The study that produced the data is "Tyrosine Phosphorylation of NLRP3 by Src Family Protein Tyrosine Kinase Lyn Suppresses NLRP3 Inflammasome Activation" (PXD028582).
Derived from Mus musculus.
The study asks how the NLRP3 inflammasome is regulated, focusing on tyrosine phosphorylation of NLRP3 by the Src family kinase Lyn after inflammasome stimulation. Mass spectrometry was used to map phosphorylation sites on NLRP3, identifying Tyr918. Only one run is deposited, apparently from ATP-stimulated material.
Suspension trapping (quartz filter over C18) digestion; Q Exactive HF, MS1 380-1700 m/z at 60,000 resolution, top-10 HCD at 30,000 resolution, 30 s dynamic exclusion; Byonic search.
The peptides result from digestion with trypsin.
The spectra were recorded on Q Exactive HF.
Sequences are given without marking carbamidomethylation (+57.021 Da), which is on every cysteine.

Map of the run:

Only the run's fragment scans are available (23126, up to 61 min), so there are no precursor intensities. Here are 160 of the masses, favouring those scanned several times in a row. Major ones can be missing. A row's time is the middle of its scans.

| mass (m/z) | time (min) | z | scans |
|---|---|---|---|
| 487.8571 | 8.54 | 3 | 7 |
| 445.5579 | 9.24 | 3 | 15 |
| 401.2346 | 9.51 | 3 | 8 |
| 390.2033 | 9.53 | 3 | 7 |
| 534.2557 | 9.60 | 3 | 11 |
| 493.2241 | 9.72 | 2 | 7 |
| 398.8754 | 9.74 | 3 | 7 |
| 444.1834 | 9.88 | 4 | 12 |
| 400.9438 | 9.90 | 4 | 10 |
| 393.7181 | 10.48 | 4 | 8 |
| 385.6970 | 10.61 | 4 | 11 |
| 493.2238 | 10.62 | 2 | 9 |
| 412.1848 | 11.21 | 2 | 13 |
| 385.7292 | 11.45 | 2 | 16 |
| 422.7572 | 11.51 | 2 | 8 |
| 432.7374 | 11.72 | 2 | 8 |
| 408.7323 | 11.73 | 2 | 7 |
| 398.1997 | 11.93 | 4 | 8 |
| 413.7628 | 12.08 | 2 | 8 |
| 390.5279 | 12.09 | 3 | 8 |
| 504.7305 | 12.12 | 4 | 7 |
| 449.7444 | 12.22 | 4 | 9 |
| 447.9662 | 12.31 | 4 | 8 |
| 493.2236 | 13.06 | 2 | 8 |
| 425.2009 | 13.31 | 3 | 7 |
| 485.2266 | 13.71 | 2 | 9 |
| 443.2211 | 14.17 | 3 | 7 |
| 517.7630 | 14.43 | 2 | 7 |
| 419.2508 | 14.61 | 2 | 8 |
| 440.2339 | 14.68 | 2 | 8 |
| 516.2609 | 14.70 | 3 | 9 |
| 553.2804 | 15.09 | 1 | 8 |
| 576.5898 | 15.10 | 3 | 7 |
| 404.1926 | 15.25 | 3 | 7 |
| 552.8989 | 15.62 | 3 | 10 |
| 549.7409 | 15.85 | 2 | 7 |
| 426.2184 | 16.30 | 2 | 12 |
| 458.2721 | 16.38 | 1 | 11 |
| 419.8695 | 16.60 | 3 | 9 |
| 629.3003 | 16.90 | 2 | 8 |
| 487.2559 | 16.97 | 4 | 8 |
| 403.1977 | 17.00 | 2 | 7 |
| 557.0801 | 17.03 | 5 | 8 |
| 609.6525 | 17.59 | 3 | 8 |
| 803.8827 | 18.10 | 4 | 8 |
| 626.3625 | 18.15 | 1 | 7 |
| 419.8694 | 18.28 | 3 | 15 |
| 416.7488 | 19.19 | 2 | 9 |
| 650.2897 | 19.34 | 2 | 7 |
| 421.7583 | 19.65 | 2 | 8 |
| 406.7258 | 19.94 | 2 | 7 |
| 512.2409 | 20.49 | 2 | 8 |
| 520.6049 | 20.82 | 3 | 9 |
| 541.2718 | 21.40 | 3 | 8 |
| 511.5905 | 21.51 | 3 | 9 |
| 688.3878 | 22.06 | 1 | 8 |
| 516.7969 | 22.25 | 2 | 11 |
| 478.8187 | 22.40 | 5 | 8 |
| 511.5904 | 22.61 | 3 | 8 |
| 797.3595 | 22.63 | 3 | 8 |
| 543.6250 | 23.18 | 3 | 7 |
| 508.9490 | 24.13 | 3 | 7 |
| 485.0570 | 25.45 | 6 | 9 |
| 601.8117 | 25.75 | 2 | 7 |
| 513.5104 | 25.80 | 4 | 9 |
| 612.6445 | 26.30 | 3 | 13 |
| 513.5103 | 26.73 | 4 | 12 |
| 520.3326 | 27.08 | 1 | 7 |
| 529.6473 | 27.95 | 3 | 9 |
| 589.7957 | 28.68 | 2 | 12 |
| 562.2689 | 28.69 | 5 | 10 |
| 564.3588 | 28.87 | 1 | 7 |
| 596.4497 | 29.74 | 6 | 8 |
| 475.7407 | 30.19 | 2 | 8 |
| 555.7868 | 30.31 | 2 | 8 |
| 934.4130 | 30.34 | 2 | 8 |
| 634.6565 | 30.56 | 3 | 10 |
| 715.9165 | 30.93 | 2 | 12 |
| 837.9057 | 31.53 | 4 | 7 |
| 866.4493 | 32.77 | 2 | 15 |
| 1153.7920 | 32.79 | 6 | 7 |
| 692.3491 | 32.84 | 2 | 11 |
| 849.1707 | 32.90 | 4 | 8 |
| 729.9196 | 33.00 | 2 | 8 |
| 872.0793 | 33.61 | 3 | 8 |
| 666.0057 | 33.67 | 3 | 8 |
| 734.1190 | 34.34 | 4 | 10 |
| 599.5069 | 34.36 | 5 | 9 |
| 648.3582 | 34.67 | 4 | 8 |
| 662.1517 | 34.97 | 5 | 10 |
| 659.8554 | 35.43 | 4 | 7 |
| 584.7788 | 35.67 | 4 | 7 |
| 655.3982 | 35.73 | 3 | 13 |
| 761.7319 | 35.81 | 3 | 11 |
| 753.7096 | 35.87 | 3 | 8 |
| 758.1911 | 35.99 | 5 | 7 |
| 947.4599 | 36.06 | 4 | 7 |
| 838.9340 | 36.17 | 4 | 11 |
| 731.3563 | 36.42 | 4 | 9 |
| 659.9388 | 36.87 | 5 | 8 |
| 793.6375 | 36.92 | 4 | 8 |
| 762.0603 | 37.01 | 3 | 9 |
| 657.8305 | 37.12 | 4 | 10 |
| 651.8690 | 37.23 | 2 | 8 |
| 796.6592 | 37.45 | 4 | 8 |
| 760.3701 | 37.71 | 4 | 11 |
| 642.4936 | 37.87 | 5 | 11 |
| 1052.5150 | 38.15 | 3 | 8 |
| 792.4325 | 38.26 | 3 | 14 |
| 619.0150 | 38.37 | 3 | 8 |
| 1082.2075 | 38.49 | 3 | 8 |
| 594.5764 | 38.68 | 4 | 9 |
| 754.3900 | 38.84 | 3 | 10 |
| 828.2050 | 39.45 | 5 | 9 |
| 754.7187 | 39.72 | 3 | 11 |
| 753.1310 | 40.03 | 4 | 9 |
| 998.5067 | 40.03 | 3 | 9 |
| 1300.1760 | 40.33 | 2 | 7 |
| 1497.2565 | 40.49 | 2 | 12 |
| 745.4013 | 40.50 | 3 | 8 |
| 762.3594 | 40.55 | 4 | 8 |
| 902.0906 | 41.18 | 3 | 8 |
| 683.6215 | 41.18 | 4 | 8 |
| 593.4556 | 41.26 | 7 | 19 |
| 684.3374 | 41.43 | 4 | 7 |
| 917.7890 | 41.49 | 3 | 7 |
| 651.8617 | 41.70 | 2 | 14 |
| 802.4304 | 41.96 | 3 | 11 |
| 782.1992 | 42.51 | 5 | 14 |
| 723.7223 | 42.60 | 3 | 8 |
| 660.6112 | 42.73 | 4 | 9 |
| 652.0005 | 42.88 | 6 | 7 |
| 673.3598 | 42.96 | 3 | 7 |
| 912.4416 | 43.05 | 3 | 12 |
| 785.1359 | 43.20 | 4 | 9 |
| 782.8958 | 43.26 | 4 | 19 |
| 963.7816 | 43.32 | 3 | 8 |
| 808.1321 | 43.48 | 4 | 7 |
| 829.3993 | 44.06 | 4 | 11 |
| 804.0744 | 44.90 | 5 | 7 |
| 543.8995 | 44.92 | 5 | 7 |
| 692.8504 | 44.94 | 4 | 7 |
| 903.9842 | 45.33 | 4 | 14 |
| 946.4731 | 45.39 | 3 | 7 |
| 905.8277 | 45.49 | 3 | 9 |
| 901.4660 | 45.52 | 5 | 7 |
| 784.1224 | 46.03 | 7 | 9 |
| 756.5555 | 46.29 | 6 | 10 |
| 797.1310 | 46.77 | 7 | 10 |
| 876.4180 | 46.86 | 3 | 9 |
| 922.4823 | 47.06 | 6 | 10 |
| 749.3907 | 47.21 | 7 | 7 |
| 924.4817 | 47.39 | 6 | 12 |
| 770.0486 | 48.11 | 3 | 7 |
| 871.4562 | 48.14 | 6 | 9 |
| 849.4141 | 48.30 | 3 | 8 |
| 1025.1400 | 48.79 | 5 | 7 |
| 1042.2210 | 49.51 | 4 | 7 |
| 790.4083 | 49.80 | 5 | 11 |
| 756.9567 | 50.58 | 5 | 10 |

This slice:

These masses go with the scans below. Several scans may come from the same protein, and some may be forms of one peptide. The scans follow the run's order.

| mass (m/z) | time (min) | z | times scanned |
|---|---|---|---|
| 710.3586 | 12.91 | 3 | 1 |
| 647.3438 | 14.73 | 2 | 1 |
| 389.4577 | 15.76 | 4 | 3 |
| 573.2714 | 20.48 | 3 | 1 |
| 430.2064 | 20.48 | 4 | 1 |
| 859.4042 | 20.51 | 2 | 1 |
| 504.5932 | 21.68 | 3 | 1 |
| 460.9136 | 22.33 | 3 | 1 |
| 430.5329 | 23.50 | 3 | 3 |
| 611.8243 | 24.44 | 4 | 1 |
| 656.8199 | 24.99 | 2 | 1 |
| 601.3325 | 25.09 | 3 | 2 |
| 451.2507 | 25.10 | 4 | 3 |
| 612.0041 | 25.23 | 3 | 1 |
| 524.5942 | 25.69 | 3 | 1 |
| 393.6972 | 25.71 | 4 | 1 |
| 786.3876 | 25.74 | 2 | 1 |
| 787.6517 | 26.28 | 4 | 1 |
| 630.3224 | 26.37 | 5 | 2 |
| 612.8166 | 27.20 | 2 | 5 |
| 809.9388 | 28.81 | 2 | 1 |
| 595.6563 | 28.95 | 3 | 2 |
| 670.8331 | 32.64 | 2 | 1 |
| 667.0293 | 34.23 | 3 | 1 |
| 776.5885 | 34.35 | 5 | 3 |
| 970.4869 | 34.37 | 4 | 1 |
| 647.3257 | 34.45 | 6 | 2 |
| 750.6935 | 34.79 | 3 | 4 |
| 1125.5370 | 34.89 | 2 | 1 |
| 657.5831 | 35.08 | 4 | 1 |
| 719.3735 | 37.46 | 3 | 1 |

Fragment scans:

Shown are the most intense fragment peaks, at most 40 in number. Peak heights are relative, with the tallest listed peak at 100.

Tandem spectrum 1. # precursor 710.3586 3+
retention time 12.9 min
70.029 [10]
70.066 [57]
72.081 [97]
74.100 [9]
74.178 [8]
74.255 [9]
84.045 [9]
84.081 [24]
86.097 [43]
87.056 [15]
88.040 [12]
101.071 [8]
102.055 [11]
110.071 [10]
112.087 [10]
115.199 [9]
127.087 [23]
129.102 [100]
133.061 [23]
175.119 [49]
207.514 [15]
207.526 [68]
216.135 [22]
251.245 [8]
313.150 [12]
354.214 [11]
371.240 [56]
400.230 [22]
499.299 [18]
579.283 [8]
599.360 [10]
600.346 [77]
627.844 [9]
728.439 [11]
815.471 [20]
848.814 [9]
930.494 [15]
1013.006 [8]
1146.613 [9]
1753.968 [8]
Peak assignments: {"175.119": "y1 +R", "371.240": "y3 +PV", "499.299": "y4 +Q", "600.346": "y5 +T", "728.439": "y6 +K", "815.471": "y7 +S", "930.494": "y8 +D", "400.230": "b3 +RKD", "354.214": "y3-NH3", "216.135": "internal SK", "70.066": "imm P", "72.081": "imm V", "84.045": "imm E-H2O", "84.081": "imm K-NH3", "86.097": "imm L/I", "87.056": "imm N", "88.040": "imm D", "101.071": "imm Q", "102.055": "imm E", "112.087": "imm R-NH3"}
What it could be:
* RKDNLNDDEVDSKTQPVR 0.90
Protein: Tyrosine-protein kinase Lyn (Lyn, P25911)

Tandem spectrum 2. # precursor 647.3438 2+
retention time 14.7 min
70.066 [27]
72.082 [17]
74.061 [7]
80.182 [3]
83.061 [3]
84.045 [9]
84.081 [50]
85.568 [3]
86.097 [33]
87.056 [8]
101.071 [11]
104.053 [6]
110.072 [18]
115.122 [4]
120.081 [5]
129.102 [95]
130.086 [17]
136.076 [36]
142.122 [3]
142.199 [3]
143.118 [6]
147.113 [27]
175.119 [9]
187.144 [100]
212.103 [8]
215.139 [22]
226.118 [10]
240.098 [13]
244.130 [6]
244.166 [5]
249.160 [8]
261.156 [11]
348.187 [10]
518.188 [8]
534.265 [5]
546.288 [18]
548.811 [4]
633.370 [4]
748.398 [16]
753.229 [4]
Peak assignments: {"147.113": "y1 +K", "261.156": "y2 +N", "348.187": "y3 +S", "546.288": "y5 +PT", "215.139": "b2 +TI", "633.370": "b5 +YVR", "748.398": "b6 +D", "129.102": "y1-H2O", "130.086": "y1-NH3", "244.130": "y2-NH3", "74.061": "a1", "187.144": "a2", "534.265": "internal YVRD", "70.066": "imm P", "72.082": "imm V", "84.081": "imm K-NH3", "86.097": "imm L/I", "87.056": "imm N", "136.076": "imm Y"}
What it could be:
* TIYVRDPTSNK 0.99
Protein: Tyrosine-protein kinase Lyn (Lyn, P25911)

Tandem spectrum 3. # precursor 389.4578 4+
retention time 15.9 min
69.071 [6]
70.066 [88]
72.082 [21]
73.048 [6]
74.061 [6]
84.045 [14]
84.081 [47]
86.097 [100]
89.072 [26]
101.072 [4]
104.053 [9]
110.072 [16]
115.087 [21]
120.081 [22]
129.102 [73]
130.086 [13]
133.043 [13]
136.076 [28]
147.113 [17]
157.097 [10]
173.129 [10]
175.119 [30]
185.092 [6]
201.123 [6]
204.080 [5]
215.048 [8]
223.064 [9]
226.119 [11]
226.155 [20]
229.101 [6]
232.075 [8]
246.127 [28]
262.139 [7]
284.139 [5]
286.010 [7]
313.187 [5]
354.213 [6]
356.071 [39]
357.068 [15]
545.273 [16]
Peak assignments: {"147.113": "y1 +K", "74.061": "y1^2+", "262.139": "y2 +D", "545.273": "y4 +PW", "232.075": "b2 +AC", "129.102": "y1-H2O", "130.086": "y1-NH3", "204.080": "a2", "313.187": "internal SPK", "354.213": "internal KPQ", "70.066": "imm P", "84.045": "imm Q-NH3", "84.081": "imm K-NH3", "86.097": "imm L/I", "101.072": "imm Q", "133.043": "imm C(cam)"}
What it could be:
* ACISPKPQKPWDK 0.90
Protein: Tyrosine-protein kinase Lyn (Lyn, P25911)

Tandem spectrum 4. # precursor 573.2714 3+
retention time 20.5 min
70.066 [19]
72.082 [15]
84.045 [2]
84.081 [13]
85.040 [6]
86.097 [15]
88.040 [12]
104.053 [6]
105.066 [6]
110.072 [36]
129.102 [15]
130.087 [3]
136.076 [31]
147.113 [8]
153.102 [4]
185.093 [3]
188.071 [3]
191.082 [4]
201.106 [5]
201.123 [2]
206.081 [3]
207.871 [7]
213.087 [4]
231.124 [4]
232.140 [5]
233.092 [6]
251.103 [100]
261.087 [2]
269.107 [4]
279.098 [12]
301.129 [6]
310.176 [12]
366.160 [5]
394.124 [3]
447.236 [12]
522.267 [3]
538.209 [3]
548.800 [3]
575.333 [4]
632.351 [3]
Peak assignments: {"147.113": "y1 +K", "310.176": "y2 +Y", "447.236": "y3 +H", "575.333": "y4 +K", "548.800": "y9^2+", "279.098": "b2 +DY", "394.124": "b3 +D", "129.102": "y1-H2O", "130.087": "y1-NH3", "261.087": "b2-H2O", "88.040": "a1", "251.103": "a2", "185.093": "internal DP-CO", "213.087": "internal DP", "269.107": "internal MH", "301.129": "internal HY", "366.160": "internal PMH", "538.209": "internal PMHGD", "70.066": "imm P", "72.082": "imm V", "84.081": "imm K-NH3", "86.097": "imm L/I", "104.053": "imm M", "110.072": "imm H", "136.076": "imm Y"}
What it could be:
* DYDPMHGDVIKHYK 0.99
Protein: Tyrosine-protein kinase Lyn (Lyn, P25911)

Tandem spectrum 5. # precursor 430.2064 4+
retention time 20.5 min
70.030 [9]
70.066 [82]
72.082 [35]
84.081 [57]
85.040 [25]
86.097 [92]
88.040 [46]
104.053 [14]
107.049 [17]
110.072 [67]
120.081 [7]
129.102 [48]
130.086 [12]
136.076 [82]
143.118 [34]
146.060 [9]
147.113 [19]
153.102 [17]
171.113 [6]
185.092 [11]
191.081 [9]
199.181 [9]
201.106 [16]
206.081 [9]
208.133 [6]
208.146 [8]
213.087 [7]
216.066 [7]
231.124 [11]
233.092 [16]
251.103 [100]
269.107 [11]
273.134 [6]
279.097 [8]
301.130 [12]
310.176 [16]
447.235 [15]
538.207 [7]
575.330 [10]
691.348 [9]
Same neutral mass as scan 4, in a different charge state and at about the same time. Recurring here: scan 4's b2, y1, y2, y3 and y4.
Peak assignments: {"147.113": "y1 +K", "310.176": "y2 +Y", "447.235": "y3 +H", "575.330": "y4 +K", "279.097": "b2 +DY", "129.102": "y1-H2O", "130.086": "y1-NH3", "88.040": "a1", "251.103": "a2", "185.092": "internal DP-CO", "213.087": "internal DP", "269.107": "internal MH", "273.134": "internal HY-CO", "301.130": "internal HY", "538.207": "internal PMHGD", "70.066": "imm P", "72.082": "imm V", "84.081": "imm K-NH3", "86.097": "imm L/I", "104.053": "imm M", "110.072": "imm H", "136.076": "imm Y"}
What it could be:
* DYDPMHGDVIKHYK 0.90
Protein: Tyrosine-protein kinase Lyn (Lyn, P25911)

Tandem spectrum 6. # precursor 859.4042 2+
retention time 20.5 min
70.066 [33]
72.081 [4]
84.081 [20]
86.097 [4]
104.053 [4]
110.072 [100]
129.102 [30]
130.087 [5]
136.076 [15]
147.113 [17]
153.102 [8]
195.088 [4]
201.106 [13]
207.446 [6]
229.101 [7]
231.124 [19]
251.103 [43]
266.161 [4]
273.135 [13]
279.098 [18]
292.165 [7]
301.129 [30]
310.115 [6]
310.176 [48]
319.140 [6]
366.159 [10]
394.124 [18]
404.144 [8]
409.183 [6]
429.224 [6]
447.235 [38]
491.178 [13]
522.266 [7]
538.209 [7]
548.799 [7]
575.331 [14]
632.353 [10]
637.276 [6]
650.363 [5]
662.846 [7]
The same neutral mass as scan 4, at another charge and at about the same time. Recurring here: scan 4's b2, b3, y1, y2, y3, y4 and y9^2+.
Peak assignments: {"147.113": "y1 +K", "310.176": "y2 +Y", "447.235": "y3 +H", "575.331": "y4 +K", "548.799": "y9^2+", "662.846": "y11^2+ +PM", "279.098": "b2 +DY", "394.124": "b3 +D", "491.178": "b4 +P", "129.102": "y1-H2O", "130.087": "y1-NH3", "292.165": "y2-H2O", "429.224": "y3-H2O", "251.103": "a2", "195.088": "internal HG", "201.106": "internal PM-CO", "229.101": "internal PM", "266.161": "internal KH", "273.135": "internal HY-CO", "301.129": "internal HY", "310.115": "internal HGD", "366.159": "internal PMH", "409.183": "internal HGDV", "538.209": "internal PMHGD", "637.276": "internal PMHGDV", "70.066": "imm P", "72.081": "imm V", "84.081": "imm K-NH3", "86.097": "imm L/I", "104.053": "imm M", "110.072": "imm H", "136.076": "imm Y"}
What it could be:
* DYDPMHGDVIKHYK 0.99
Protein: Tyrosine-protein kinase Lyn (Lyn, P25911)

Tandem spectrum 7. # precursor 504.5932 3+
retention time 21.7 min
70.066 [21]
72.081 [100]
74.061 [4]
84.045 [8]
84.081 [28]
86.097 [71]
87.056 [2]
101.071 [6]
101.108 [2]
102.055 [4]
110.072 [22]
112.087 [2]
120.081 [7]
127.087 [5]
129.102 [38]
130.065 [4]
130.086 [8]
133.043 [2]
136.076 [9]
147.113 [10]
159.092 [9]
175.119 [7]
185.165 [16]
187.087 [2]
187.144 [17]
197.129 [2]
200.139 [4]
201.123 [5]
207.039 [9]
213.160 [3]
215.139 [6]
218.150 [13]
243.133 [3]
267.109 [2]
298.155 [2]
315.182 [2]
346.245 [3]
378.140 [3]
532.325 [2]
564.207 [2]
Peak assignments: {"147.113": "y1 +K", "74.061": "y1^2+", "218.150": "y2 +A", "346.245": "y3 +K", "532.325": "y4 +W", "213.160": "b2 +VL", "129.102": "y1-H2O", "130.086": "y1-NH3", "200.139": "y2-H2O", "201.123": "y2-NH3", "185.165": "a2", "215.139": "internal LE-CO", "243.133": "internal LE", "267.109": "internal EH", "315.182": "internal WK", "72.081": "imm V", "84.045": "imm E-H2O", "84.081": "imm K-NH3", "86.097": "imm L/I", "101.108": "imm K", "102.055": "imm E", "110.072": "imm H", "159.092": "imm W"}
What it could be:
* VLEEHGEWWKAK 0.90
Protein: Tyrosine-protein kinase Lyn (Lyn, P25911)

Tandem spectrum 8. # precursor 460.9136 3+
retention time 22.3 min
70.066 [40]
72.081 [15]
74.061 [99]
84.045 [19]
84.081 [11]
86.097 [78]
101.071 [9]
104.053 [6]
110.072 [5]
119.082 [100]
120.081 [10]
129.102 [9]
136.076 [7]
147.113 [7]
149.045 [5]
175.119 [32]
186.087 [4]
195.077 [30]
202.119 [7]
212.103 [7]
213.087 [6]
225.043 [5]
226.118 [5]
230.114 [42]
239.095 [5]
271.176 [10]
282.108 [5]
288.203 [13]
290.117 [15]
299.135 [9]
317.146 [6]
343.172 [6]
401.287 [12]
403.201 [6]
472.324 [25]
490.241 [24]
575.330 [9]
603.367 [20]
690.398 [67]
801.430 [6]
Peak assignments: {"147.113": "y1 +K", "74.061": "y1^2+", "343.172": "b3 +REG", "490.241": "b4 +F", "129.102": "y1-H2O", "299.135": "internal PSN", "70.066": "imm P", "72.081": "imm V", "84.045": "imm E-H2O", "84.081": "imm K-NH3", "86.097": "imm L/I", "120.081": "imm F", "136.076": "imm Y"}
What it could be:
* REGFIPSNYVAK 0.90
Protein: Tyrosine-protein kinase Lyn (Lyn, P25911)

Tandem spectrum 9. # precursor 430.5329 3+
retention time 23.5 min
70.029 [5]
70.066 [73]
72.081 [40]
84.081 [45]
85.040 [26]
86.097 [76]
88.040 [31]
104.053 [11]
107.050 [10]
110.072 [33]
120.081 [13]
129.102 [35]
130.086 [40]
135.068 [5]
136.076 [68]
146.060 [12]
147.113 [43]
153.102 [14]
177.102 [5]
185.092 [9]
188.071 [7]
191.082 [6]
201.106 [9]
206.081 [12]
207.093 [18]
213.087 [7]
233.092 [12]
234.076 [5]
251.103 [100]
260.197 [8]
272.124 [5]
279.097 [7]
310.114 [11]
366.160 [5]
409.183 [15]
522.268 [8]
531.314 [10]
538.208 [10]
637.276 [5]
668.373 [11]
Peak assignments: {"147.113": "y1 +K", "260.197": "y2 +I", "531.314": "y5 +GDV", "668.373": "y6 +H", "279.097": "b2 +DY", "129.102": "y1-H2O", "130.086": "y1-NH3", "88.040": "a1", "251.103": "a2", "185.092": "internal DP-CO", "213.087": "internal DP", "272.124": "internal GDV", "310.114": "internal HGD", "366.160": "internal PMH", "409.183": "internal HGDV", "538.208": "internal PMHGD", "637.276": "internal PMHGDV", "70.066": "imm P", "72.081": "imm V", "84.081": "imm K-NH3", "86.097": "imm L/I", "104.053": "imm M", "110.072": "imm H", "136.076": "imm Y"}
What it could be:
* DYDPMHGDVIK 0.99
Protein: Tyrosine-protein kinase Lyn (Lyn, P25911)

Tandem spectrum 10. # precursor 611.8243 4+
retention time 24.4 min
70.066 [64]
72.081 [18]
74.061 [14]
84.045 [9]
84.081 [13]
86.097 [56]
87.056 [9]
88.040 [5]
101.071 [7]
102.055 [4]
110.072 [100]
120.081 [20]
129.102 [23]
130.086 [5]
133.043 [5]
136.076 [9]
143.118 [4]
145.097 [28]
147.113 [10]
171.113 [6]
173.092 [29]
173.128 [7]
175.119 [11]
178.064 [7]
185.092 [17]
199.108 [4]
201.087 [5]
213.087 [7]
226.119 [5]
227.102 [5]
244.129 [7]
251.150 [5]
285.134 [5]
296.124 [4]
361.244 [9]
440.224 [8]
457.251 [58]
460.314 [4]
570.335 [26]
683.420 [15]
Peak assignments: {"175.119": "y1 +R", "457.251": "y4 +PGQ", "570.335": "y5 +L", "683.420": "y6 +L", "213.087": "b2 +DP", "440.224": "y4-NH3", "296.124": "b3-H2O", "88.040": "a1", "185.092": "a2", "171.113": "internal PT-CO", "199.108": "internal PT", "227.102": "internal PE", "251.150": "internal HL", "285.134": "internal FH", "70.066": "imm P", "72.081": "imm V", "74.061": "imm T", "84.045": "imm E-H2O", "84.081": "imm K-NH3", "86.097": "imm L/I", "87.056": "imm N", "101.071": "imm Q", "102.055": "imm E", "110.072": "imm H", "120.081": "imm F"}
What it could be:
* DPTSNKQQRPVPEFHLLPGQR 0.90
Protein: Tyrosine-protein kinase Lyn (Lyn, P25911)

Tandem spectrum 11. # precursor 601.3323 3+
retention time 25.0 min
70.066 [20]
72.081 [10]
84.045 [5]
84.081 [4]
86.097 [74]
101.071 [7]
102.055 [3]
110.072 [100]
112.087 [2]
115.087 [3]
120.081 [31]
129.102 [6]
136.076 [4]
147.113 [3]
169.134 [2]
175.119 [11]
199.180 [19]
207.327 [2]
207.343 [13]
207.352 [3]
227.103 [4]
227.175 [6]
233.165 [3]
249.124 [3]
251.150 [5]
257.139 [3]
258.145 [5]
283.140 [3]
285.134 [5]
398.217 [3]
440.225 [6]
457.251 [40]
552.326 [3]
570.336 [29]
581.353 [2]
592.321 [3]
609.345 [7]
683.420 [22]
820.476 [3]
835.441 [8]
Compared with scan 10, this peptide measures about 642.29 Da lighter. The peaks in common include that scan's y1, y4, y5 and y6.
Peak assignments: {"175.119": "y1 +R", "457.251": "y4 +PGQ", "570.336": "y5 +L", "683.420": "y6 +L", "820.476": "y7 +H", "609.345": "b5", "835.441": "b7 +PE", "440.225": "y4-NH3", "592.321": "b5-NH3", "101.071": "a1", "581.353": "a5", "199.180": "internal LL-CO", "227.103": "internal PE", "227.175": "internal LL", "251.150": "internal HL", "257.139": "internal FH-CO", "283.140": "internal PGQ", "285.134": "internal FH", "398.217": "internal FHL", "70.066": "imm P", "72.081": "imm V", "84.045": "imm E-H2O", "86.097": "imm L/I", "102.055": "imm E", "110.072": "imm H", "112.087": "imm R-NH3", "120.081": "imm F"}
What it could be:
* QQRPVPEFHLLPGQR 0.99
Protein: Tyrosine-protein kinase Lyn (Lyn, P25911)

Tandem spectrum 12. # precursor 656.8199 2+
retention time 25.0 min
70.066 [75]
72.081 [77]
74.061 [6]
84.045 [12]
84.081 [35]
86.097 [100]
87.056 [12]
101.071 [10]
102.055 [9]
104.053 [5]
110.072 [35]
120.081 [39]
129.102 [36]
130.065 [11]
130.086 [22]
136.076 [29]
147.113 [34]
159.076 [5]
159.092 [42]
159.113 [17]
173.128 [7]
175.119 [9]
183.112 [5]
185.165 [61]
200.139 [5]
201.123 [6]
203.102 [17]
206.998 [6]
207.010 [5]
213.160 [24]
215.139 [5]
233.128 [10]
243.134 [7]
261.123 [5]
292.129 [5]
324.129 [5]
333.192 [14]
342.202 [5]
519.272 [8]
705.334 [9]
Against scan 7, the neutral mass is about 199.13 Da lighter. The peaks in common include that scan's b2 and y1. Moved by the same mass: that scan's y4 to 333.192 (y2 here).
Peak assignments: {"147.113": "y1 +K", "333.192": "y2 +W", "519.272": "y3 +W", "705.334": "y5 +GE", "213.160": "b2 +VL", "342.202": "b3 +E", "129.102": "y1-H2O", "130.086": "y1-NH3", "185.165": "a2", "215.139": "internal LE-CO", "243.134": "internal LE", "324.129": "internal EHG", "72.081": "imm V", "84.045": "imm E-H2O", "84.081": "imm K-NH3", "86.097": "imm L/I", "102.055": "imm E", "110.072": "imm H", "159.092": "imm W"}
What it could be:
* VLEEHGEWWK 0.99
Protein: Tyrosine-protein kinase Lyn (Lyn, P25911)

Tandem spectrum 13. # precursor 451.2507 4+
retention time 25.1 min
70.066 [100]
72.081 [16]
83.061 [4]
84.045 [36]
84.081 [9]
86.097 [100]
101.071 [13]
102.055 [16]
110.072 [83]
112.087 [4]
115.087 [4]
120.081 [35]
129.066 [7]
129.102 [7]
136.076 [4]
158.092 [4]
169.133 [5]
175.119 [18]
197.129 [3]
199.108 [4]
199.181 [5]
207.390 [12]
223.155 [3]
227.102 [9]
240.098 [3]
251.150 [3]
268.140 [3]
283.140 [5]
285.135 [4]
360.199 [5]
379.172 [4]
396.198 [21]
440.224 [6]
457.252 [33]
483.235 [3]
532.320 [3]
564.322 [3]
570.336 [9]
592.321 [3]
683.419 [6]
The same neutral mass as scan 11, in a different charge state and at about the same time. Shared peaks include scan 11's y1, y4, y5 and y6.
Peak assignments: {"175.119": "y1 +R", "360.199": "y3 +GQ", "457.252": "y4 +P", "570.336": "y5 +L", "683.419": "y6 +L", "158.092": "y1-NH3", "440.224": "y4-NH3", "240.098": "b2-NH3", "396.198": "b3-NH3", "592.321": "b5-NH3", "101.071": "a1", "169.133": "internal PV-CO", "197.129": "internal PV", "199.108": "internal PE-CO", "223.155": "internal HL-CO", "227.102": "internal PE", "251.150": "internal HL", "283.140": "internal PGQ", "285.135": "internal FH", "70.066": "imm P", "72.081": "imm V", "84.045": "imm E-H2O", "86.097": "imm L/I", "102.055": "imm E", "110.072": "imm H", "112.087": "imm R-NH3", "120.081": "imm F"}
What it could be:
* QQRPVPEFHLLPGQR 0.90
Protein: Tyrosine-protein kinase Lyn (Lyn, P25911)

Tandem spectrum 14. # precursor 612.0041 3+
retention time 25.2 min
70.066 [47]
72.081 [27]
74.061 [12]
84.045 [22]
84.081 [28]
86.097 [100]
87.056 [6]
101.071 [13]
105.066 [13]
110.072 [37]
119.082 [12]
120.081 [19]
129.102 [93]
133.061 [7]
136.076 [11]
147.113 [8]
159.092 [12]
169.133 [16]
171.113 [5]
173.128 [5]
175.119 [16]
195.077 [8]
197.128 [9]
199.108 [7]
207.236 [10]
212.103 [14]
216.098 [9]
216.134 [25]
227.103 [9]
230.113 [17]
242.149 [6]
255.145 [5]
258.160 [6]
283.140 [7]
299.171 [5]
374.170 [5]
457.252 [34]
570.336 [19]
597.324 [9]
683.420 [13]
Peak assignments: {"175.119": "y1 +R", "457.252": "y4 +PGQ", "570.336": "y5 +L", "683.420": "y6 +L", "597.324": "y10^2+", "216.134": "b2 +SK", "199.108": "b2-NH3", "299.171": "b3-H2O", "169.133": "internal PV-CO", "197.128": "internal PV", "212.103": "internal TQ-H2O", "227.103": "internal PE", "230.113": "internal TQ", "283.140": "internal PGQ", "374.170": "internal PEF", "70.066": "imm P", "72.081": "imm V", "74.061": "imm T", "84.045": "imm E-H2O", "84.081": "imm K-NH3", "86.097": "imm L/I", "101.071": "imm Q", "110.072": "imm H", "120.081": "imm F"}
What it could be:
* SKTQPVPEFHLLPGQR 0.90
Protein: a variant or close relative of Tyrosine-protein kinase Lyn (Lyn, P25911)

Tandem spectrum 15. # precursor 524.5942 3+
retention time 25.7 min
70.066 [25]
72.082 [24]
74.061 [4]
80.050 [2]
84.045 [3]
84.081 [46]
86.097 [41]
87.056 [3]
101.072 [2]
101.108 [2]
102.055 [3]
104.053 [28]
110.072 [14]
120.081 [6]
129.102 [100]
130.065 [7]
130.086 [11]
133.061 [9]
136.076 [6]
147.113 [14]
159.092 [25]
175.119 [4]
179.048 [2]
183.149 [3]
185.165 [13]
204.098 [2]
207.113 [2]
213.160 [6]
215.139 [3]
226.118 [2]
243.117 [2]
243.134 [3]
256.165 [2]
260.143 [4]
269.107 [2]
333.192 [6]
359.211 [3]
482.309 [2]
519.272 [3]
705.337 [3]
Relative to scan 12, this peptide measures about 259.14 Da heavier. Shared peaks include that scan's y1, y2, y3 and y5.
Peak assignments: {"147.113": "y1 +K", "74.061": "y1^2+", "333.192": "y2 +W", "519.272": "y3 +W", "705.337": "y5 +GE", "260.143": "b2 +MK", "359.211": "b3 +V", "129.102": "y1-H2O", "130.086": "y1-NH3", "243.117": "b2-NH3", "185.165": "internal VL-CO", "213.160": "internal VL", "215.139": "internal LE-CO", "243.134": "internal LE", "72.082": "imm V", "84.045": "imm E-H2O", "84.081": "imm K-NH3", "86.097": "imm L/I", "101.108": "imm K", "102.055": "imm E", "104.053": "imm M", "110.072": "imm H", "159.092": "imm W"}
What it could be:
* MKVLEEHGEWWK 0.99
Protein: Tyrosine-protein kinase Lyn (Lyn, P25911)

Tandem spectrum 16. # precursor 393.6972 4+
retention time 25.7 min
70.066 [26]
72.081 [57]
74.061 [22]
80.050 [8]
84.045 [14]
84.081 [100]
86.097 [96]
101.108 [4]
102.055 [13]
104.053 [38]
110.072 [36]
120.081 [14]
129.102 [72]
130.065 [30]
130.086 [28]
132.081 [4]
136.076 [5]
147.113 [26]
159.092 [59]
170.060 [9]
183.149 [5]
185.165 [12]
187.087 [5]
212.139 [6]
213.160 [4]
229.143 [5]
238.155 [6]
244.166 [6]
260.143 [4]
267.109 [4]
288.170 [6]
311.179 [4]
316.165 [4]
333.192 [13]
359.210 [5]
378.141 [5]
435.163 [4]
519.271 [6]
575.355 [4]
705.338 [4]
The same neutral mass as scan 15, in a different charge state and at about the same time. Recurring here: scan 15's b2, b3, y1, y1^2+, y2, y3 and y5.
Peak assignments: {"147.113": "y1 +K", "74.061": "y1^2+", "333.192": "y2 +W", "519.271": "y3 +W", "705.338": "y5 +GE", "260.143": "b2 +MK", "359.210": "b3 +V", "129.102": "y1-H2O", "130.086": "y1-NH3", "316.165": "y2-NH3", "185.165": "internal VL-CO", "213.160": "internal VL", "267.109": "internal EH", "72.081": "imm V", "84.045": "imm E-H2O", "84.081": "imm K-NH3", "86.097": "imm L/I", "101.108": "imm K", "102.055": "imm E", "104.053": "imm M", "110.072": "imm H", "159.092": "imm W"}
What it could be:
* MKVLEEHGEWWK 0.99
Protein: Tyrosine-protein kinase Lyn (Lyn, P25911)

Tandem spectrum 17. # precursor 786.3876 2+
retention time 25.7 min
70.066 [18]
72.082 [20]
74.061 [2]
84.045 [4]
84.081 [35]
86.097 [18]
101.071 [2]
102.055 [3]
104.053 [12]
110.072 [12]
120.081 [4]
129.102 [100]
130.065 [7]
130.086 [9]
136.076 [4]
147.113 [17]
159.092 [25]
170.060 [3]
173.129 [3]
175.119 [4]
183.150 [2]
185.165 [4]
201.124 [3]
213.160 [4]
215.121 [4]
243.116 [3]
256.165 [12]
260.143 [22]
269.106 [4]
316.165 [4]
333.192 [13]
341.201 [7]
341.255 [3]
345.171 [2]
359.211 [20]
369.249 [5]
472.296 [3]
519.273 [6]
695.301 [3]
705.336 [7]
The same neutral mass as scan 15, at another charge and at about the same time. The peaks in common include scan 15's b2, b3, y1, y2, y3 and y5.
Peak assignments: {"147.113": "y1 +K", "333.192": "y2 +W", "519.273": "y3 +W", "705.336": "y5 +GE", "260.143": "b2 +MK", "359.211": "b3 +V", "472.296": "b4 +L", "129.102": "y1-H2O", "130.086": "y1-NH3", "316.165": "y2-NH3", "243.116": "b2-NH3", "341.201": "b3-H2O", "185.165": "internal VL-CO", "213.160": "internal VL", "341.255": "internal KVL", "72.082": "imm V", "84.045": "imm E-H2O", "84.081": "imm K-NH3", "86.097": "imm L/I", "102.055": "imm E", "104.053": "imm M", "110.072": "imm H", "159.092": "imm W"}
What it could be:
* MKVLEEHGEWWK 0.99
Protein: Tyrosine-protein kinase Lyn (Lyn, P25911)

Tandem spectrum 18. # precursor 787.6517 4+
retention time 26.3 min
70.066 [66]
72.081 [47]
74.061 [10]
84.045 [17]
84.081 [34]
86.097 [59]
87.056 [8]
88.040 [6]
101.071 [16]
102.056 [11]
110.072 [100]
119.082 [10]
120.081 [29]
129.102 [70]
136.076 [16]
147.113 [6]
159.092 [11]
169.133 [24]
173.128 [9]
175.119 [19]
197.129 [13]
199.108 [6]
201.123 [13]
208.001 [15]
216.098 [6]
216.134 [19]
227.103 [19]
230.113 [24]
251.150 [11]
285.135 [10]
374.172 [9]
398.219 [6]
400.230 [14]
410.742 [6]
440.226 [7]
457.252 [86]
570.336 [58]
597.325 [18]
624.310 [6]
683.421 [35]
Relative to scan 14, this peptide measures about 1313.59 Da heavier. Shared peaks include scan 14's y1, y4, y5, y6 and y10^2+.
Peak assignments: {"175.119": "y1 +R", "457.252": "y4 +PGQ", "570.336": "y5 +L", "683.421": "y6 +L", "410.742": "y7^2+ +H", "597.325": "y10^2+ +PEF", "400.230": "b3 +RKD", "440.226": "y4-NH3", "169.133": "internal PV-CO", "197.129": "internal PV", "199.108": "internal PE-CO", "216.134": "internal SK", "227.103": "internal PE", "230.113": "internal TQ", "251.150": "internal HL", "285.135": "internal FH", "374.172": "internal PEF", "398.219": "internal FHL", "624.310": "internal PEFHL", "70.066": "imm P", "72.081": "imm V", "74.061": "imm T", "84.045": "imm E-H2O", "84.081": "imm K-NH3", "86.097": "imm L/I", "87.056": "imm N", "88.040": "imm D", "101.071": "imm Q", "102.056": "imm E", "110.072": "imm H", "120.081": "imm F"}
What it could be:
* RKDNLNDDEVDSKTQPVPEFHLLPGQR 0.90
Protein: a variant or close relative of Tyrosine-protein kinase Lyn (Lyn, P25911)

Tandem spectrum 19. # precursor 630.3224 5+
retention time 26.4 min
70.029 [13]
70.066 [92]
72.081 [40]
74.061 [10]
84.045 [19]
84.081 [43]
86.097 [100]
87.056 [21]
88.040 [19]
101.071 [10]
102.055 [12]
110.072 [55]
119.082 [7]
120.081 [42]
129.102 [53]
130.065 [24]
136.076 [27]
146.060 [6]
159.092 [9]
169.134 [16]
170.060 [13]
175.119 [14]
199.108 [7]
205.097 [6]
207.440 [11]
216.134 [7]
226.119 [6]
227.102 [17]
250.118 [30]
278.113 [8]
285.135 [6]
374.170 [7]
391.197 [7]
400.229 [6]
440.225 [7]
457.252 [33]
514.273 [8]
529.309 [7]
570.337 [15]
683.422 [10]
Same neutral mass as scan 18, in a different charge state and at about the same time. The peaks in common include that scan's b3, y1, y4, y5 and y6.
Peak assignments: {"175.119": "y1 +R", "457.252": "y4 +PGQ", "570.337": "y5 +L", "683.422": "y6 +L", "400.229": "b3 +RKD", "514.273": "b4 +N", "440.225": "y4-NH3", "199.108": "internal PE-CO", "216.134": "internal SK", "226.119": "internal QP", "227.102": "internal PE", "285.135": "internal FH", "374.170": "internal PEF", "70.066": "imm P", "72.081": "imm V", "74.061": "imm T", "84.045": "imm E-H2O", "84.081": "imm K-NH3", "86.097": "imm L/I", "87.056": "imm N", "88.040": "imm D", "101.071": "imm Q", "102.055": "imm E", "110.072": "imm H", "120.081": "imm F"}
What it could be:
* RKDNLNDDEVDSKTQPVPEFHLLPGQR 0.60
Protein: a variant or close relative of Tyrosine-protein kinase Lyn (Lyn, P25911), if the peptide is right

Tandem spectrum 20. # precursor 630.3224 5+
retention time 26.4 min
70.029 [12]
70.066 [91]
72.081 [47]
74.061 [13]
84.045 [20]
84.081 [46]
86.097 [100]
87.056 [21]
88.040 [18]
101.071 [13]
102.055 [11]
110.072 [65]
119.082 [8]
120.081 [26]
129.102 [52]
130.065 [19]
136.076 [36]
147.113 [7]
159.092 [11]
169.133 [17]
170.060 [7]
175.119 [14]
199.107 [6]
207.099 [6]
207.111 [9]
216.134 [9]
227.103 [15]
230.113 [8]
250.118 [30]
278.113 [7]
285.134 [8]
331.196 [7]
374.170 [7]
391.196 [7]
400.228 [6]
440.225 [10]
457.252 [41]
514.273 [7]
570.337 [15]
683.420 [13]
The same neutral mass as scan 18, in a different charge state and at about the same time. The peaks in common include scan 18's b3, y1, y4, y5 and y6.
Peak assignments: {"175.119": "y1 +R", "457.252": "y4 +PGQ", "570.337": "y5 +L", "683.420": "y6 +L", "400.228": "b3 +RKD", "514.273": "b4 +N", "440.225": "y4-NH3", "199.107": "internal PE-CO", "216.134": "internal SK", "227.103": "internal PE", "230.113": "internal TQ", "285.134": "internal FH", "374.170": "internal PEF", "70.066": "imm P", "72.081": "imm V", "74.061": "imm T", "84.045": "imm E-H2O", "84.081": "imm K-NH3", "86.097": "imm L/I", "87.056": "imm N", "88.040": "imm D", "101.071": "imm Q", "102.055": "imm E", "110.072": "imm H", "120.081": "imm F"}
What it could be:
* RKDNLNDDEVDSKTQPVPEFHLLPGQR 0.60
Protein: a variant or close relative of Tyrosine-protein kinase Lyn (Lyn, P25911), if the peptide is right

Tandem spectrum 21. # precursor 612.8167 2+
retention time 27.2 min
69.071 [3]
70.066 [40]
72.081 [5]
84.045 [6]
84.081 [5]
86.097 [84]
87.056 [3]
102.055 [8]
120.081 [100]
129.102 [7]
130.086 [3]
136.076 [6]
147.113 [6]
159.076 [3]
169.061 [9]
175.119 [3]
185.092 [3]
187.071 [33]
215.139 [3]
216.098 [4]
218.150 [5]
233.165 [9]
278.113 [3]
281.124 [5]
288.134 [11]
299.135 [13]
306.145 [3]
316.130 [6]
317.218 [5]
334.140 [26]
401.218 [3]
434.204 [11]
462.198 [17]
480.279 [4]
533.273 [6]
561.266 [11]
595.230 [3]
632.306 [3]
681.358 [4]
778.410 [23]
Against scan 8, this peptide measures about 156.10 Da lighter. The peaks in common include that scan's y1. Shifted by that mass: that scan's b3 to 187.071 (b2 here), b4 to 334.140 (b3 here).
Peak assignments: {"147.113": "y1 +K", "218.150": "y2 +A", "317.218": "y3 +V", "480.279": "y4 +Y", "681.358": "y6 +SN", "778.410": "y7 +P", "187.071": "b2 +EG", "334.140": "b3 +F", "129.102": "y1-H2O", "130.086": "y1-NH3", "169.061": "b2-H2O", "316.130": "b3-H2O", "102.055": "a1", "159.076": "a2", "306.145": "a3", "185.092": "internal PS", "278.113": "internal NY", "281.124": "internal PSN-H2O", "299.135": "internal PSN", "462.198": "internal PSNY", "561.266": "internal PSNYV", "632.306": "internal PSNYVA", "70.066": "imm P", "72.081": "imm V", "84.045": "imm E-H2O", "84.081": "imm K-NH3", "86.097": "imm L/I", "87.056": "imm N", "120.081": "imm F", "136.076": "imm Y"}
What it could be:
* EGFIPSNYVAK 0.99
Protein: Tyrosine-protein kinase Lyn (Lyn, P25911)

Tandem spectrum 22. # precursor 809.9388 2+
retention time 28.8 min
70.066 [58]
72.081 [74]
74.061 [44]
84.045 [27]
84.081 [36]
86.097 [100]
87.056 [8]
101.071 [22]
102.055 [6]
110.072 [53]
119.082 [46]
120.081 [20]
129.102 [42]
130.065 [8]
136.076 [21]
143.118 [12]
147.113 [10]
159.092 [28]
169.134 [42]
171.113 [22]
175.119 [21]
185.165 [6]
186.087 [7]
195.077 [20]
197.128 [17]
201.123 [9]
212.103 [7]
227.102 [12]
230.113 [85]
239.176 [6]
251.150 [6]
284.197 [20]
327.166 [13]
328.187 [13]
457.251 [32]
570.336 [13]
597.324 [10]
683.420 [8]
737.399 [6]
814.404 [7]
Compared with scan 14, the neutral mass is about 215.13 Da lighter. The peaks in common include that scan's y1, y4, y5, y6 and y10^2+.
Peak assignments: {"175.119": "y1 +R", "457.251": "y4 +PGQ", "570.336": "y5 +L", "683.420": "y6 +L", "597.324": "y10^2+", "230.113": "b2 +TQ", "327.166": "b3 +P", "212.103": "b2-H2O", "74.061": "a1", "169.134": "internal PV-CO", "186.087": "internal GQ", "197.128": "internal PV", "227.102": "internal PE", "251.150": "internal HL", "737.399": "internal PEFHLL", "70.066": "imm P", "72.081": "imm V", "84.045": "imm E-H2O", "86.097": "imm L/I", "101.071": "imm Q", "102.055": "imm E", "110.072": "imm H", "120.081": "imm F"}
What it could be:
* TQPVPEFHLLPGQR 0.99
Protein: a variant or close relative of Tyrosine-protein kinase Lyn (Lyn, P25911)

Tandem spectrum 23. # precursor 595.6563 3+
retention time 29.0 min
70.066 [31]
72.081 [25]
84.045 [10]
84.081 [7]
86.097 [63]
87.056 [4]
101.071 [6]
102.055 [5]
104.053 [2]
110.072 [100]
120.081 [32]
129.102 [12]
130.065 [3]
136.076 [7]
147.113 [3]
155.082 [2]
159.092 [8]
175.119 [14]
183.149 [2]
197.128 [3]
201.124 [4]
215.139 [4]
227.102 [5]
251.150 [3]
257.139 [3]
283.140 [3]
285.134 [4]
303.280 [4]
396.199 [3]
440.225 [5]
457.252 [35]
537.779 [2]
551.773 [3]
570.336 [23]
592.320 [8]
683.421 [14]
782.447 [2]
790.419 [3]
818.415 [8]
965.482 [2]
Compared with scan 13, this peptide measures about 17.03 Da lighter. The peaks in common include scan 13's y1, y4, y5 and y6.
Peak assignments: {"175.119": "y1 +R", "457.252": "y4 +PGQ", "570.336": "y5 +L", "683.421": "y6 +L", "396.199": "b3 +[Gln->pyro-Glu]-QQR", "592.320": "b5 +PV", "818.415": "b7 +PE", "965.482": "b8 +F", "551.773": "b9^2+ +H", "440.225": "y4-NH3", "84.045": "a1", "790.419": "a7", "155.082": "internal PG", "197.128": "internal PV", "227.102": "internal PE", "251.150": "internal HL", "257.139": "internal FH-CO", "283.140": "internal PGQ", "285.134": "internal FH", "70.066": "imm P", "72.081": "imm V", "86.097": "imm L/I", "101.071": "imm Q", "102.055": "imm E", "110.072": "imm H", "120.081": "imm F"}
What it could be:
* [Gln->pyro-Glu]-QQRPVPEFHLLPGQR 0.99
Protein: Tyrosine-protein kinase Lyn (Lyn, P25911)

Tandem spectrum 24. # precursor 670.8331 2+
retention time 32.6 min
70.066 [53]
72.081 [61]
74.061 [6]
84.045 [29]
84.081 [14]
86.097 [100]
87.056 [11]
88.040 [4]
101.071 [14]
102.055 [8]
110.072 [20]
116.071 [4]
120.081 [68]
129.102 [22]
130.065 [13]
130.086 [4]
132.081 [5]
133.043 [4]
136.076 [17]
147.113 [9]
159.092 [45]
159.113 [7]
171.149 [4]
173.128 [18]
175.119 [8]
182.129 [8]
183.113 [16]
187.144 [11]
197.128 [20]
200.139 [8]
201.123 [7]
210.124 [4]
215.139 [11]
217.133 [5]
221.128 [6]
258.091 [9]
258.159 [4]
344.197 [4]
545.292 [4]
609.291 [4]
Peak assignments: {"147.113": "y1 +K", "609.291": "y5", "215.139": "b2 +IT", "129.102": "y1-H2O", "130.086": "y1-NH3", "545.292": "y5-CH4SO", "197.128": "b2-H2O", "344.197": "b3-H2O", "187.144": "a2", "173.128": "internal IS-CO", "183.113": "internal IS-H2O", "201.123": "internal IS", "258.091": "internal PC", "70.066": "imm P", "74.061": "imm T", "84.081": "imm K-NH3", "86.097": "imm L/I", "88.040": "imm D", "120.081": "imm F", "133.043": "imm C(cam)"}
What it could be:
* ITFPCISDM[Oxidation]IK 0.90
Protein: Tyrosine-protein kinase Lyn (Lyn, P25911)

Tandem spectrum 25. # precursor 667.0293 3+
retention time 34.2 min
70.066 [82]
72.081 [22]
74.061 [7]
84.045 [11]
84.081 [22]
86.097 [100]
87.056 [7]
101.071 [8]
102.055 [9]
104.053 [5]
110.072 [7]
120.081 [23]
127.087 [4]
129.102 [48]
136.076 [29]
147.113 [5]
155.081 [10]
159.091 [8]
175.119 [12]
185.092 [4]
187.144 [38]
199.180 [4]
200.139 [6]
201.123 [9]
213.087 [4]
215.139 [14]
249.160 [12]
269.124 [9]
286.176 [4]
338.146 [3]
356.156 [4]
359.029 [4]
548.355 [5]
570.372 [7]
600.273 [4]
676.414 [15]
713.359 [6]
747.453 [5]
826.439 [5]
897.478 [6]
Peak assignments: {"175.119": "y1 +R", "548.355": "y4 +FLI", "676.414": "y6 +GA", "747.453": "y7 +A", "600.273": "b5", "713.359": "b6 +L", "826.439": "b7 +L", "897.478": "b8 +A", "127.087": "internal PG-CO", "155.081": "internal PG", "269.124": "internal PGN", "356.156": "internal PGNS", "70.066": "imm P", "84.045": "imm E-H2O", "86.097": "imm L/I", "87.056": "imm N", "101.071": "imm Q", "102.055": "imm E", "120.081": "imm F"}
What it could be:
* DAERQLLAPGNSAGAFLIR 0.90
Protein: Tyrosine-protein kinase Lyn (Lyn, P25911)

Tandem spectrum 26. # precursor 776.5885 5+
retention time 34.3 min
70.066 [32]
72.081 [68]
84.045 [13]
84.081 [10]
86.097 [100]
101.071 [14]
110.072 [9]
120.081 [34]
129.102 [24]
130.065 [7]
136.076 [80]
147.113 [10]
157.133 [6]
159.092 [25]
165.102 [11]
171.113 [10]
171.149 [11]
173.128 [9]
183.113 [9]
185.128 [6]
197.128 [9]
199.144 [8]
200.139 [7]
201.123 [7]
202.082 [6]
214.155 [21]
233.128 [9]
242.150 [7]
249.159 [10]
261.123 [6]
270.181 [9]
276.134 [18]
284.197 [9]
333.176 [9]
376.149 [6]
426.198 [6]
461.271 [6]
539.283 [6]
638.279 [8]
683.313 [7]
Peak assignments: {"147.113": "y1 +K", "333.176": "y3 +GE", "461.271": "y4 +K", "197.128": "y5^3+ +K", "276.134": "b2 +FQ", "638.279": "b11^2+", "129.102": "y1-H2O", "157.133": "internal AL-CO", "171.113": "internal VA", "171.149": "internal VV-CO", "173.128": "internal LS-CO", "183.113": "internal LS-H2O", "185.128": "internal AL", "199.144": "internal VV", "201.123": "internal LS", "233.128": "internal YP-CO", "261.123": "internal YP", "270.181": "internal VVA", "284.197": "internal VAL", "376.149": "internal PYD", "683.313": "internal PYDGIH", "70.066": "imm P", "72.081": "imm V", "84.045": "imm E-H2O", "84.081": "imm K-NH3", "86.097": "imm L/I", "101.071": "imm Q", "110.072": "imm H", "120.081": "imm F", "136.076": "imm Y"}
What it could be:
* FQTKDPEEQGDIVVALYPYDGIHPDDLSFKKGEK 0.60
Protein: Tyrosine-protein kinase Lyn (Lyn, P25911), if the peptide is right

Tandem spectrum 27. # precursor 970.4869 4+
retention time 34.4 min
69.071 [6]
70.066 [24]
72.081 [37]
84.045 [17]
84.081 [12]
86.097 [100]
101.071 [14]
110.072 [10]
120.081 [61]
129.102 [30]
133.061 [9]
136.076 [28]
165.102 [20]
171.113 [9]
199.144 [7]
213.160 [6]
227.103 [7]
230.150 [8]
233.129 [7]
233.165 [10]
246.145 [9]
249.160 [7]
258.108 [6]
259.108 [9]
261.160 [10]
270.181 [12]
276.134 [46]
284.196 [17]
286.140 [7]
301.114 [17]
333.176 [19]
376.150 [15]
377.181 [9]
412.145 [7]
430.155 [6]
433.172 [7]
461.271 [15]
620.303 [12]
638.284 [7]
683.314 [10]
Peak assignments: {"333.176": "y3 +GEK", "461.271": "y4 +K", "276.134": "b2 +FQ", "377.181": "b3 +T", "620.303": "b5 +KD", "129.102": "y1-H2O", "259.108": "b2-NH3", "171.113": "internal VA", "199.144": "internal VV", "213.160": "internal IV", "227.103": "internal PE", "230.150": "internal TK", "258.108": "internal EQ", "270.181": "internal VVA", "284.196": "internal VAL", "286.140": "internal GDI", "301.114": "internal QGD", "376.150": "internal PYD", "430.155": "internal EQGD", "433.172": "internal PYDG", "683.314": "internal PYDGIH", "70.066": "imm P", "72.081": "imm V", "84.045": "imm E-H2O", "84.081": "imm K-NH3", "86.097": "imm L/I", "101.071": "imm Q", "110.072": "imm H", "120.081": "imm F", "136.076": "imm Y"}
What it could be:
* FQTKDPEEQGDIVVALYPYDGIHPDDLSFKKGEK 0.60
Protein: Tyrosine-protein kinase Lyn (Lyn, P25911), if the peptide is right

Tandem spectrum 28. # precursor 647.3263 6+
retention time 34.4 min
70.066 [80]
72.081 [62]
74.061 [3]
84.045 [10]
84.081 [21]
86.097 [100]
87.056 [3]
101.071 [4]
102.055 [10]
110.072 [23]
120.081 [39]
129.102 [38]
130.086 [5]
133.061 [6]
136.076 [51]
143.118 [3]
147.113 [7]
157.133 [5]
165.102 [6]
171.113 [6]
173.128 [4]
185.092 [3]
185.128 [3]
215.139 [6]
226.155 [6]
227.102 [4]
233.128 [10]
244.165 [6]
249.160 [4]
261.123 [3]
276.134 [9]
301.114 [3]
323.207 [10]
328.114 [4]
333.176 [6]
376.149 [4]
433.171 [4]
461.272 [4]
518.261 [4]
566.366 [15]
Peak assignments: {"147.113": "y1 +K", "74.061": "y1^2+", "333.176": "y3 +GE", "461.272": "y4 +K", "276.134": "b2 +FQ", "129.102": "y1-H2O", "130.086": "y1-NH3", "143.118": "internal VA-CO", "157.133": "internal AL-CO", "171.113": "internal VA", "185.128": "internal AL", "227.102": "internal PE", "233.128": "internal YP-CO", "261.123": "internal YP", "301.114": "internal QGD", "328.114": "internal PDD", "376.149": "internal PYD", "433.171": "internal PYDG", "70.066": "imm P", "72.081": "imm V", "84.045": "imm E-H2O", "84.081": "imm K-NH3", "86.097": "imm L/I", "101.071": "imm Q", "102.055": "imm E", "110.072": "imm H", "120.081": "imm F", "136.076": "imm Y"}
What it could be:
* FQTKDPEEQGDIVVALYPYDGIHPDDLSFKKGEK 0.60
Protein: Tyrosine-protein kinase Lyn (Lyn, P25911), if the peptide is right

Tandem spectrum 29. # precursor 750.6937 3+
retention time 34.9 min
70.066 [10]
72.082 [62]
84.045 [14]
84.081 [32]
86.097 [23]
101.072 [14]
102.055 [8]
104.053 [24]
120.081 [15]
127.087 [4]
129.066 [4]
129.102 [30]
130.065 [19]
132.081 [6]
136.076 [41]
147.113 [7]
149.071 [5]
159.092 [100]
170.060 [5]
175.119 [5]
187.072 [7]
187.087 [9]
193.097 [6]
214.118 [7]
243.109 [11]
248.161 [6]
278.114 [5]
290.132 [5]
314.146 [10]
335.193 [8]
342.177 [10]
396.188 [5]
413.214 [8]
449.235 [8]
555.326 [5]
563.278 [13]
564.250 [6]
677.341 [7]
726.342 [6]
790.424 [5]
Peak assignments: {"147.113": "y1 +K", "248.161": "y2 +T", "335.193": "y3 +S", "449.235": "y4 +N", "563.278": "y5 +N", "726.342": "y6 +Y", "555.326": "b6", "129.102": "y1-H2O", "129.066": "internal GA", "187.072": "internal GE", "278.114": "internal YN", "314.146": "internal GAGQ", "72.082": "imm V", "84.045": "imm E-H2O", "84.081": "imm K-NH3", "86.097": "imm L/I", "101.072": "imm Q", "102.055": "imm E", "104.053": "imm M", "120.081": "imm F", "136.076": "imm Y"}
What it could be:
* KLGAGQFGEVWMGYYNNSTK 0.90
Protein: Tyrosine-protein kinase Lyn (Lyn, P25911)
Likely also present: VNQAIWLLCTGAR (2+), giving y1 175.119, b2 214.118, b3 342.177, b4 413.214, y6 677.341, y7 790.424

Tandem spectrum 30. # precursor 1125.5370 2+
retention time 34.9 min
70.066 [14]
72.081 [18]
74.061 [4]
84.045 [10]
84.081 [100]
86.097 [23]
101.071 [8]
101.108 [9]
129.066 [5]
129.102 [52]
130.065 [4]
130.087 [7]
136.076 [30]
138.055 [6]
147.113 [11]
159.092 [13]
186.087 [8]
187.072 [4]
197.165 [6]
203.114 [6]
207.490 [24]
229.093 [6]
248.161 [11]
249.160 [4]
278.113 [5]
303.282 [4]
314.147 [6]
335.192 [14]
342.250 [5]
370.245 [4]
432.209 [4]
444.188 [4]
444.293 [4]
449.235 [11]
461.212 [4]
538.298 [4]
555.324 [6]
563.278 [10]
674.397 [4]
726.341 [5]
Same neutral mass as scan 29, in a different charge state and at about the same time. Shared peaks include that scan's b6, y1, y2, y3, y4, y5 and y6.
Peak assignments: {"147.113": "y1 +K", "248.161": "y2 +T", "335.192": "y3 +S", "449.235": "y4 +N", "563.278": "y5 +N", "726.341": "y6 +Y", "370.245": "b4", "555.324": "b6 +GQ", "129.102": "y1-H2O", "130.087": "y1-NH3", "432.209": "y4-NH3", "538.298": "b6-NH3", "101.108": "a1", "342.250": "a4", "186.087": "internal GAG", "314.147": "internal GAGQ", "72.081": "imm V", "74.061": "imm T", "84.045": "imm E-H2O", "84.081": "imm K-NH3", "86.097": "imm L/I", "101.071": "imm Q", "136.076": "imm Y", "159.092": "imm W"}
What it could be:
* KLGAGQFGEVWMGYYNNSTK 0.90
Protein: Tyrosine-protein kinase Lyn (Lyn, P25911)

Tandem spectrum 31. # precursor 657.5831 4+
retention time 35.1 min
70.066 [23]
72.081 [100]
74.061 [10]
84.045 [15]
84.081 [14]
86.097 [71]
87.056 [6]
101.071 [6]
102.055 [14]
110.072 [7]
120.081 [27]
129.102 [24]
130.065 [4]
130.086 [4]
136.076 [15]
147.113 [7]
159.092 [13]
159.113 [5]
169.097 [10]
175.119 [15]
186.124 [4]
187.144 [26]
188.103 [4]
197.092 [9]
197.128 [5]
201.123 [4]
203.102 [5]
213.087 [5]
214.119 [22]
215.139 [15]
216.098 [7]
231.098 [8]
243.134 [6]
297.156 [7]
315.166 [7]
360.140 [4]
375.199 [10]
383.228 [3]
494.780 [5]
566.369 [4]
Peak assignments: {"175.119": "y1 +R", "375.199": "y3 +AE", "188.103": "y3^2+", "494.780": "y8^2+", "214.119": "b2 +VN", "315.166": "b3 +T", "197.092": "b2-NH3", "297.156": "b3-H2O", "186.124": "a2", "187.144": "internal TL-CO", "197.128": "internal TL-H2O", "203.102": "internal ET-CO", "213.087": "internal ET-H2O", "215.139": "internal TL", "216.098": "internal NT", "231.098": "internal ET", "243.134": "internal LE", "360.140": "internal ETE", "72.081": "imm V", "74.061": "imm T", "84.045": "imm E-H2O", "84.081": "imm K-NH3", "86.097": "imm L/I", "87.056": "imm N", "102.055": "imm E", "120.081": "imm F", "159.092": "imm W"}
What it could be:
* VNTLETEEWFFKDITRKDAER 0.90
Protein: Tyrosine-protein kinase Lyn (Lyn, P25911)

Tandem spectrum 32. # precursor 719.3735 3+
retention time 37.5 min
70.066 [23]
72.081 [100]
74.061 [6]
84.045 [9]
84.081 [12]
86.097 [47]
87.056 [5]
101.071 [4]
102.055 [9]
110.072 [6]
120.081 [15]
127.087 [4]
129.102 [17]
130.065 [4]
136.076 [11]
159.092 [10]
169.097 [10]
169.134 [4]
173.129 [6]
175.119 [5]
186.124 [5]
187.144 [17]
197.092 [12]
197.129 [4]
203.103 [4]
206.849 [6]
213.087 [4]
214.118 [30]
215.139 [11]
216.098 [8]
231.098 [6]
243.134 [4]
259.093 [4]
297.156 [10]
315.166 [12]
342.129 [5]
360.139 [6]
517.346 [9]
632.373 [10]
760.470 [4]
Peak assignments: {"74.061": "y1^2+ +K", "517.346": "y4 +ITR", "632.373": "y5 +D", "760.470": "y6 +K", "214.118": "b2 +VN", "315.166": "b3 +T", "129.102": "y1-H2O", "197.092": "b2-NH3", "297.156": "b3-H2O", "186.124": "a2", "187.144": "internal TL-CO", "197.129": "internal TL-H2O", "203.103": "internal ET-CO", "213.087": "internal ET-H2O", "215.139": "internal TL", "216.098": "internal NT", "231.098": "internal ET", "243.134": "internal LE", "259.093": "internal EE", "342.129": "internal ETE-H2O", "360.139": "internal ETE", "72.081": "imm V", "84.045": "imm E-H2O", "84.081": "imm K-NH3", "86.097": "imm L/I", "87.056": "imm N", "102.055": "imm E", "120.081": "imm F", "159.092": "imm W"}
What it could be:
* VNTLETEEWFFKDITRK 0.90
Protein: Tyrosine-protein kinase Lyn (Lyn, P25911)

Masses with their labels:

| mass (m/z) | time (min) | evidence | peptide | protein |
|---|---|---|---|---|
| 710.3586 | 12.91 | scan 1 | RKDNLNDDEVDSKTQPVR | Lyn |
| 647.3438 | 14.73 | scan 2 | TIYVRDPTSNK | Lyn |
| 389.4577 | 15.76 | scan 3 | ACISPKPQKPWDK | Lyn |
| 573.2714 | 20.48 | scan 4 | DYDPMHGDVIKHYK | Lyn |
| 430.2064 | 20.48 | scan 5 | DYDPMHGDVIKHYK | Lyn |
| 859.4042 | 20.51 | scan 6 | DYDPMHGDVIKHYK | Lyn |
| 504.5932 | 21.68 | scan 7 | VLEEHGEWWKAK | Lyn |
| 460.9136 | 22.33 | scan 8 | REGFIPSNYVAK | Lyn |
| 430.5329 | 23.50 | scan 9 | DYDPMHGDVIK | Lyn |
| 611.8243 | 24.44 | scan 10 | DPTSNKQQRPVPEFHLLPGQR | Lyn |
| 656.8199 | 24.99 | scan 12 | VLEEHGEWWK | Lyn |
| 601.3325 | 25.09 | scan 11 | QQRPVPEFHLLPGQR | Lyn |
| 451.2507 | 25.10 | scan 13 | QQRPVPEFHLLPGQR | Lyn |
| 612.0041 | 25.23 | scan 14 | SKTQPVPEFHLLPGQR | a variant or close relative of Lyn |
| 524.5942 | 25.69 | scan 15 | MKVLEEHGEWWK | Lyn |
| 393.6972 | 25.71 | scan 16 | MKVLEEHGEWWK | Lyn |
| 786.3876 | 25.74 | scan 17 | MKVLEEHGEWWK | Lyn |
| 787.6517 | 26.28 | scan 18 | RKDNLNDDEVDSKTQPVPEFHLLPGQR | a variant or close relative of Lyn |
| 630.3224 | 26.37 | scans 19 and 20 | RKDNLNDDEVDSKTQPVPEFHLLPGQR (uncertain) | a variant or close relative of Lyn, if the peptide is right |
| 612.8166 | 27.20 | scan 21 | EGFIPSNYVAK | Lyn |
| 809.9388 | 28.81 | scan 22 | TQPVPEFHLLPGQR | a variant or close relative of Lyn |
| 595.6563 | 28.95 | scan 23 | [Gln->pyro-Glu]-QQRPVPEFHLLPGQR | Lyn |
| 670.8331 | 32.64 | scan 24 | ITFPCISDM[Oxidation]IK | Lyn |
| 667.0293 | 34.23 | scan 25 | DAERQLLAPGNSAGAFLIR | Lyn |
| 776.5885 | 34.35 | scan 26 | FQTKDPEEQGDIVVALYPYDGIHPDDLSFKKGEK (uncertain) | Lyn, if the peptide is right |
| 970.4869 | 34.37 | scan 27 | FQTKDPEEQGDIVVALYPYDGIHPDDLSFKKGEK (uncertain) | Lyn, if the peptide is right |
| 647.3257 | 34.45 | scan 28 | FQTKDPEEQGDIVVALYPYDGIHPDDLSFKKGEK (uncertain) | Lyn, if the peptide is right |
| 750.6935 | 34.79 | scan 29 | KLGAGQFGEVWMGYYNNSTK | Lyn |
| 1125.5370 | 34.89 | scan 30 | KLGAGQFGEVWMGYYNNSTK | Lyn |
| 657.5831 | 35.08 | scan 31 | VNTLETEEWFFKDITRKDAER | Lyn |
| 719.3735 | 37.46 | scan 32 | VNTLETEEWFFKDITRK | Lyn |

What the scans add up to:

- Scans 1, 2, 3, 4, 5, 6, 7, 8, 9, 10, 11, 12, 13, 14, 15, 16, 17, 18, 21, 22, 23, 24, 25, 29, 30, 31 and 32: 20 peptides of Tyrosine-protein kinase Lyn (Lyn, P25911) or of its close relatives. Scans 19, 20, 26, 27 and 28 may belong here too.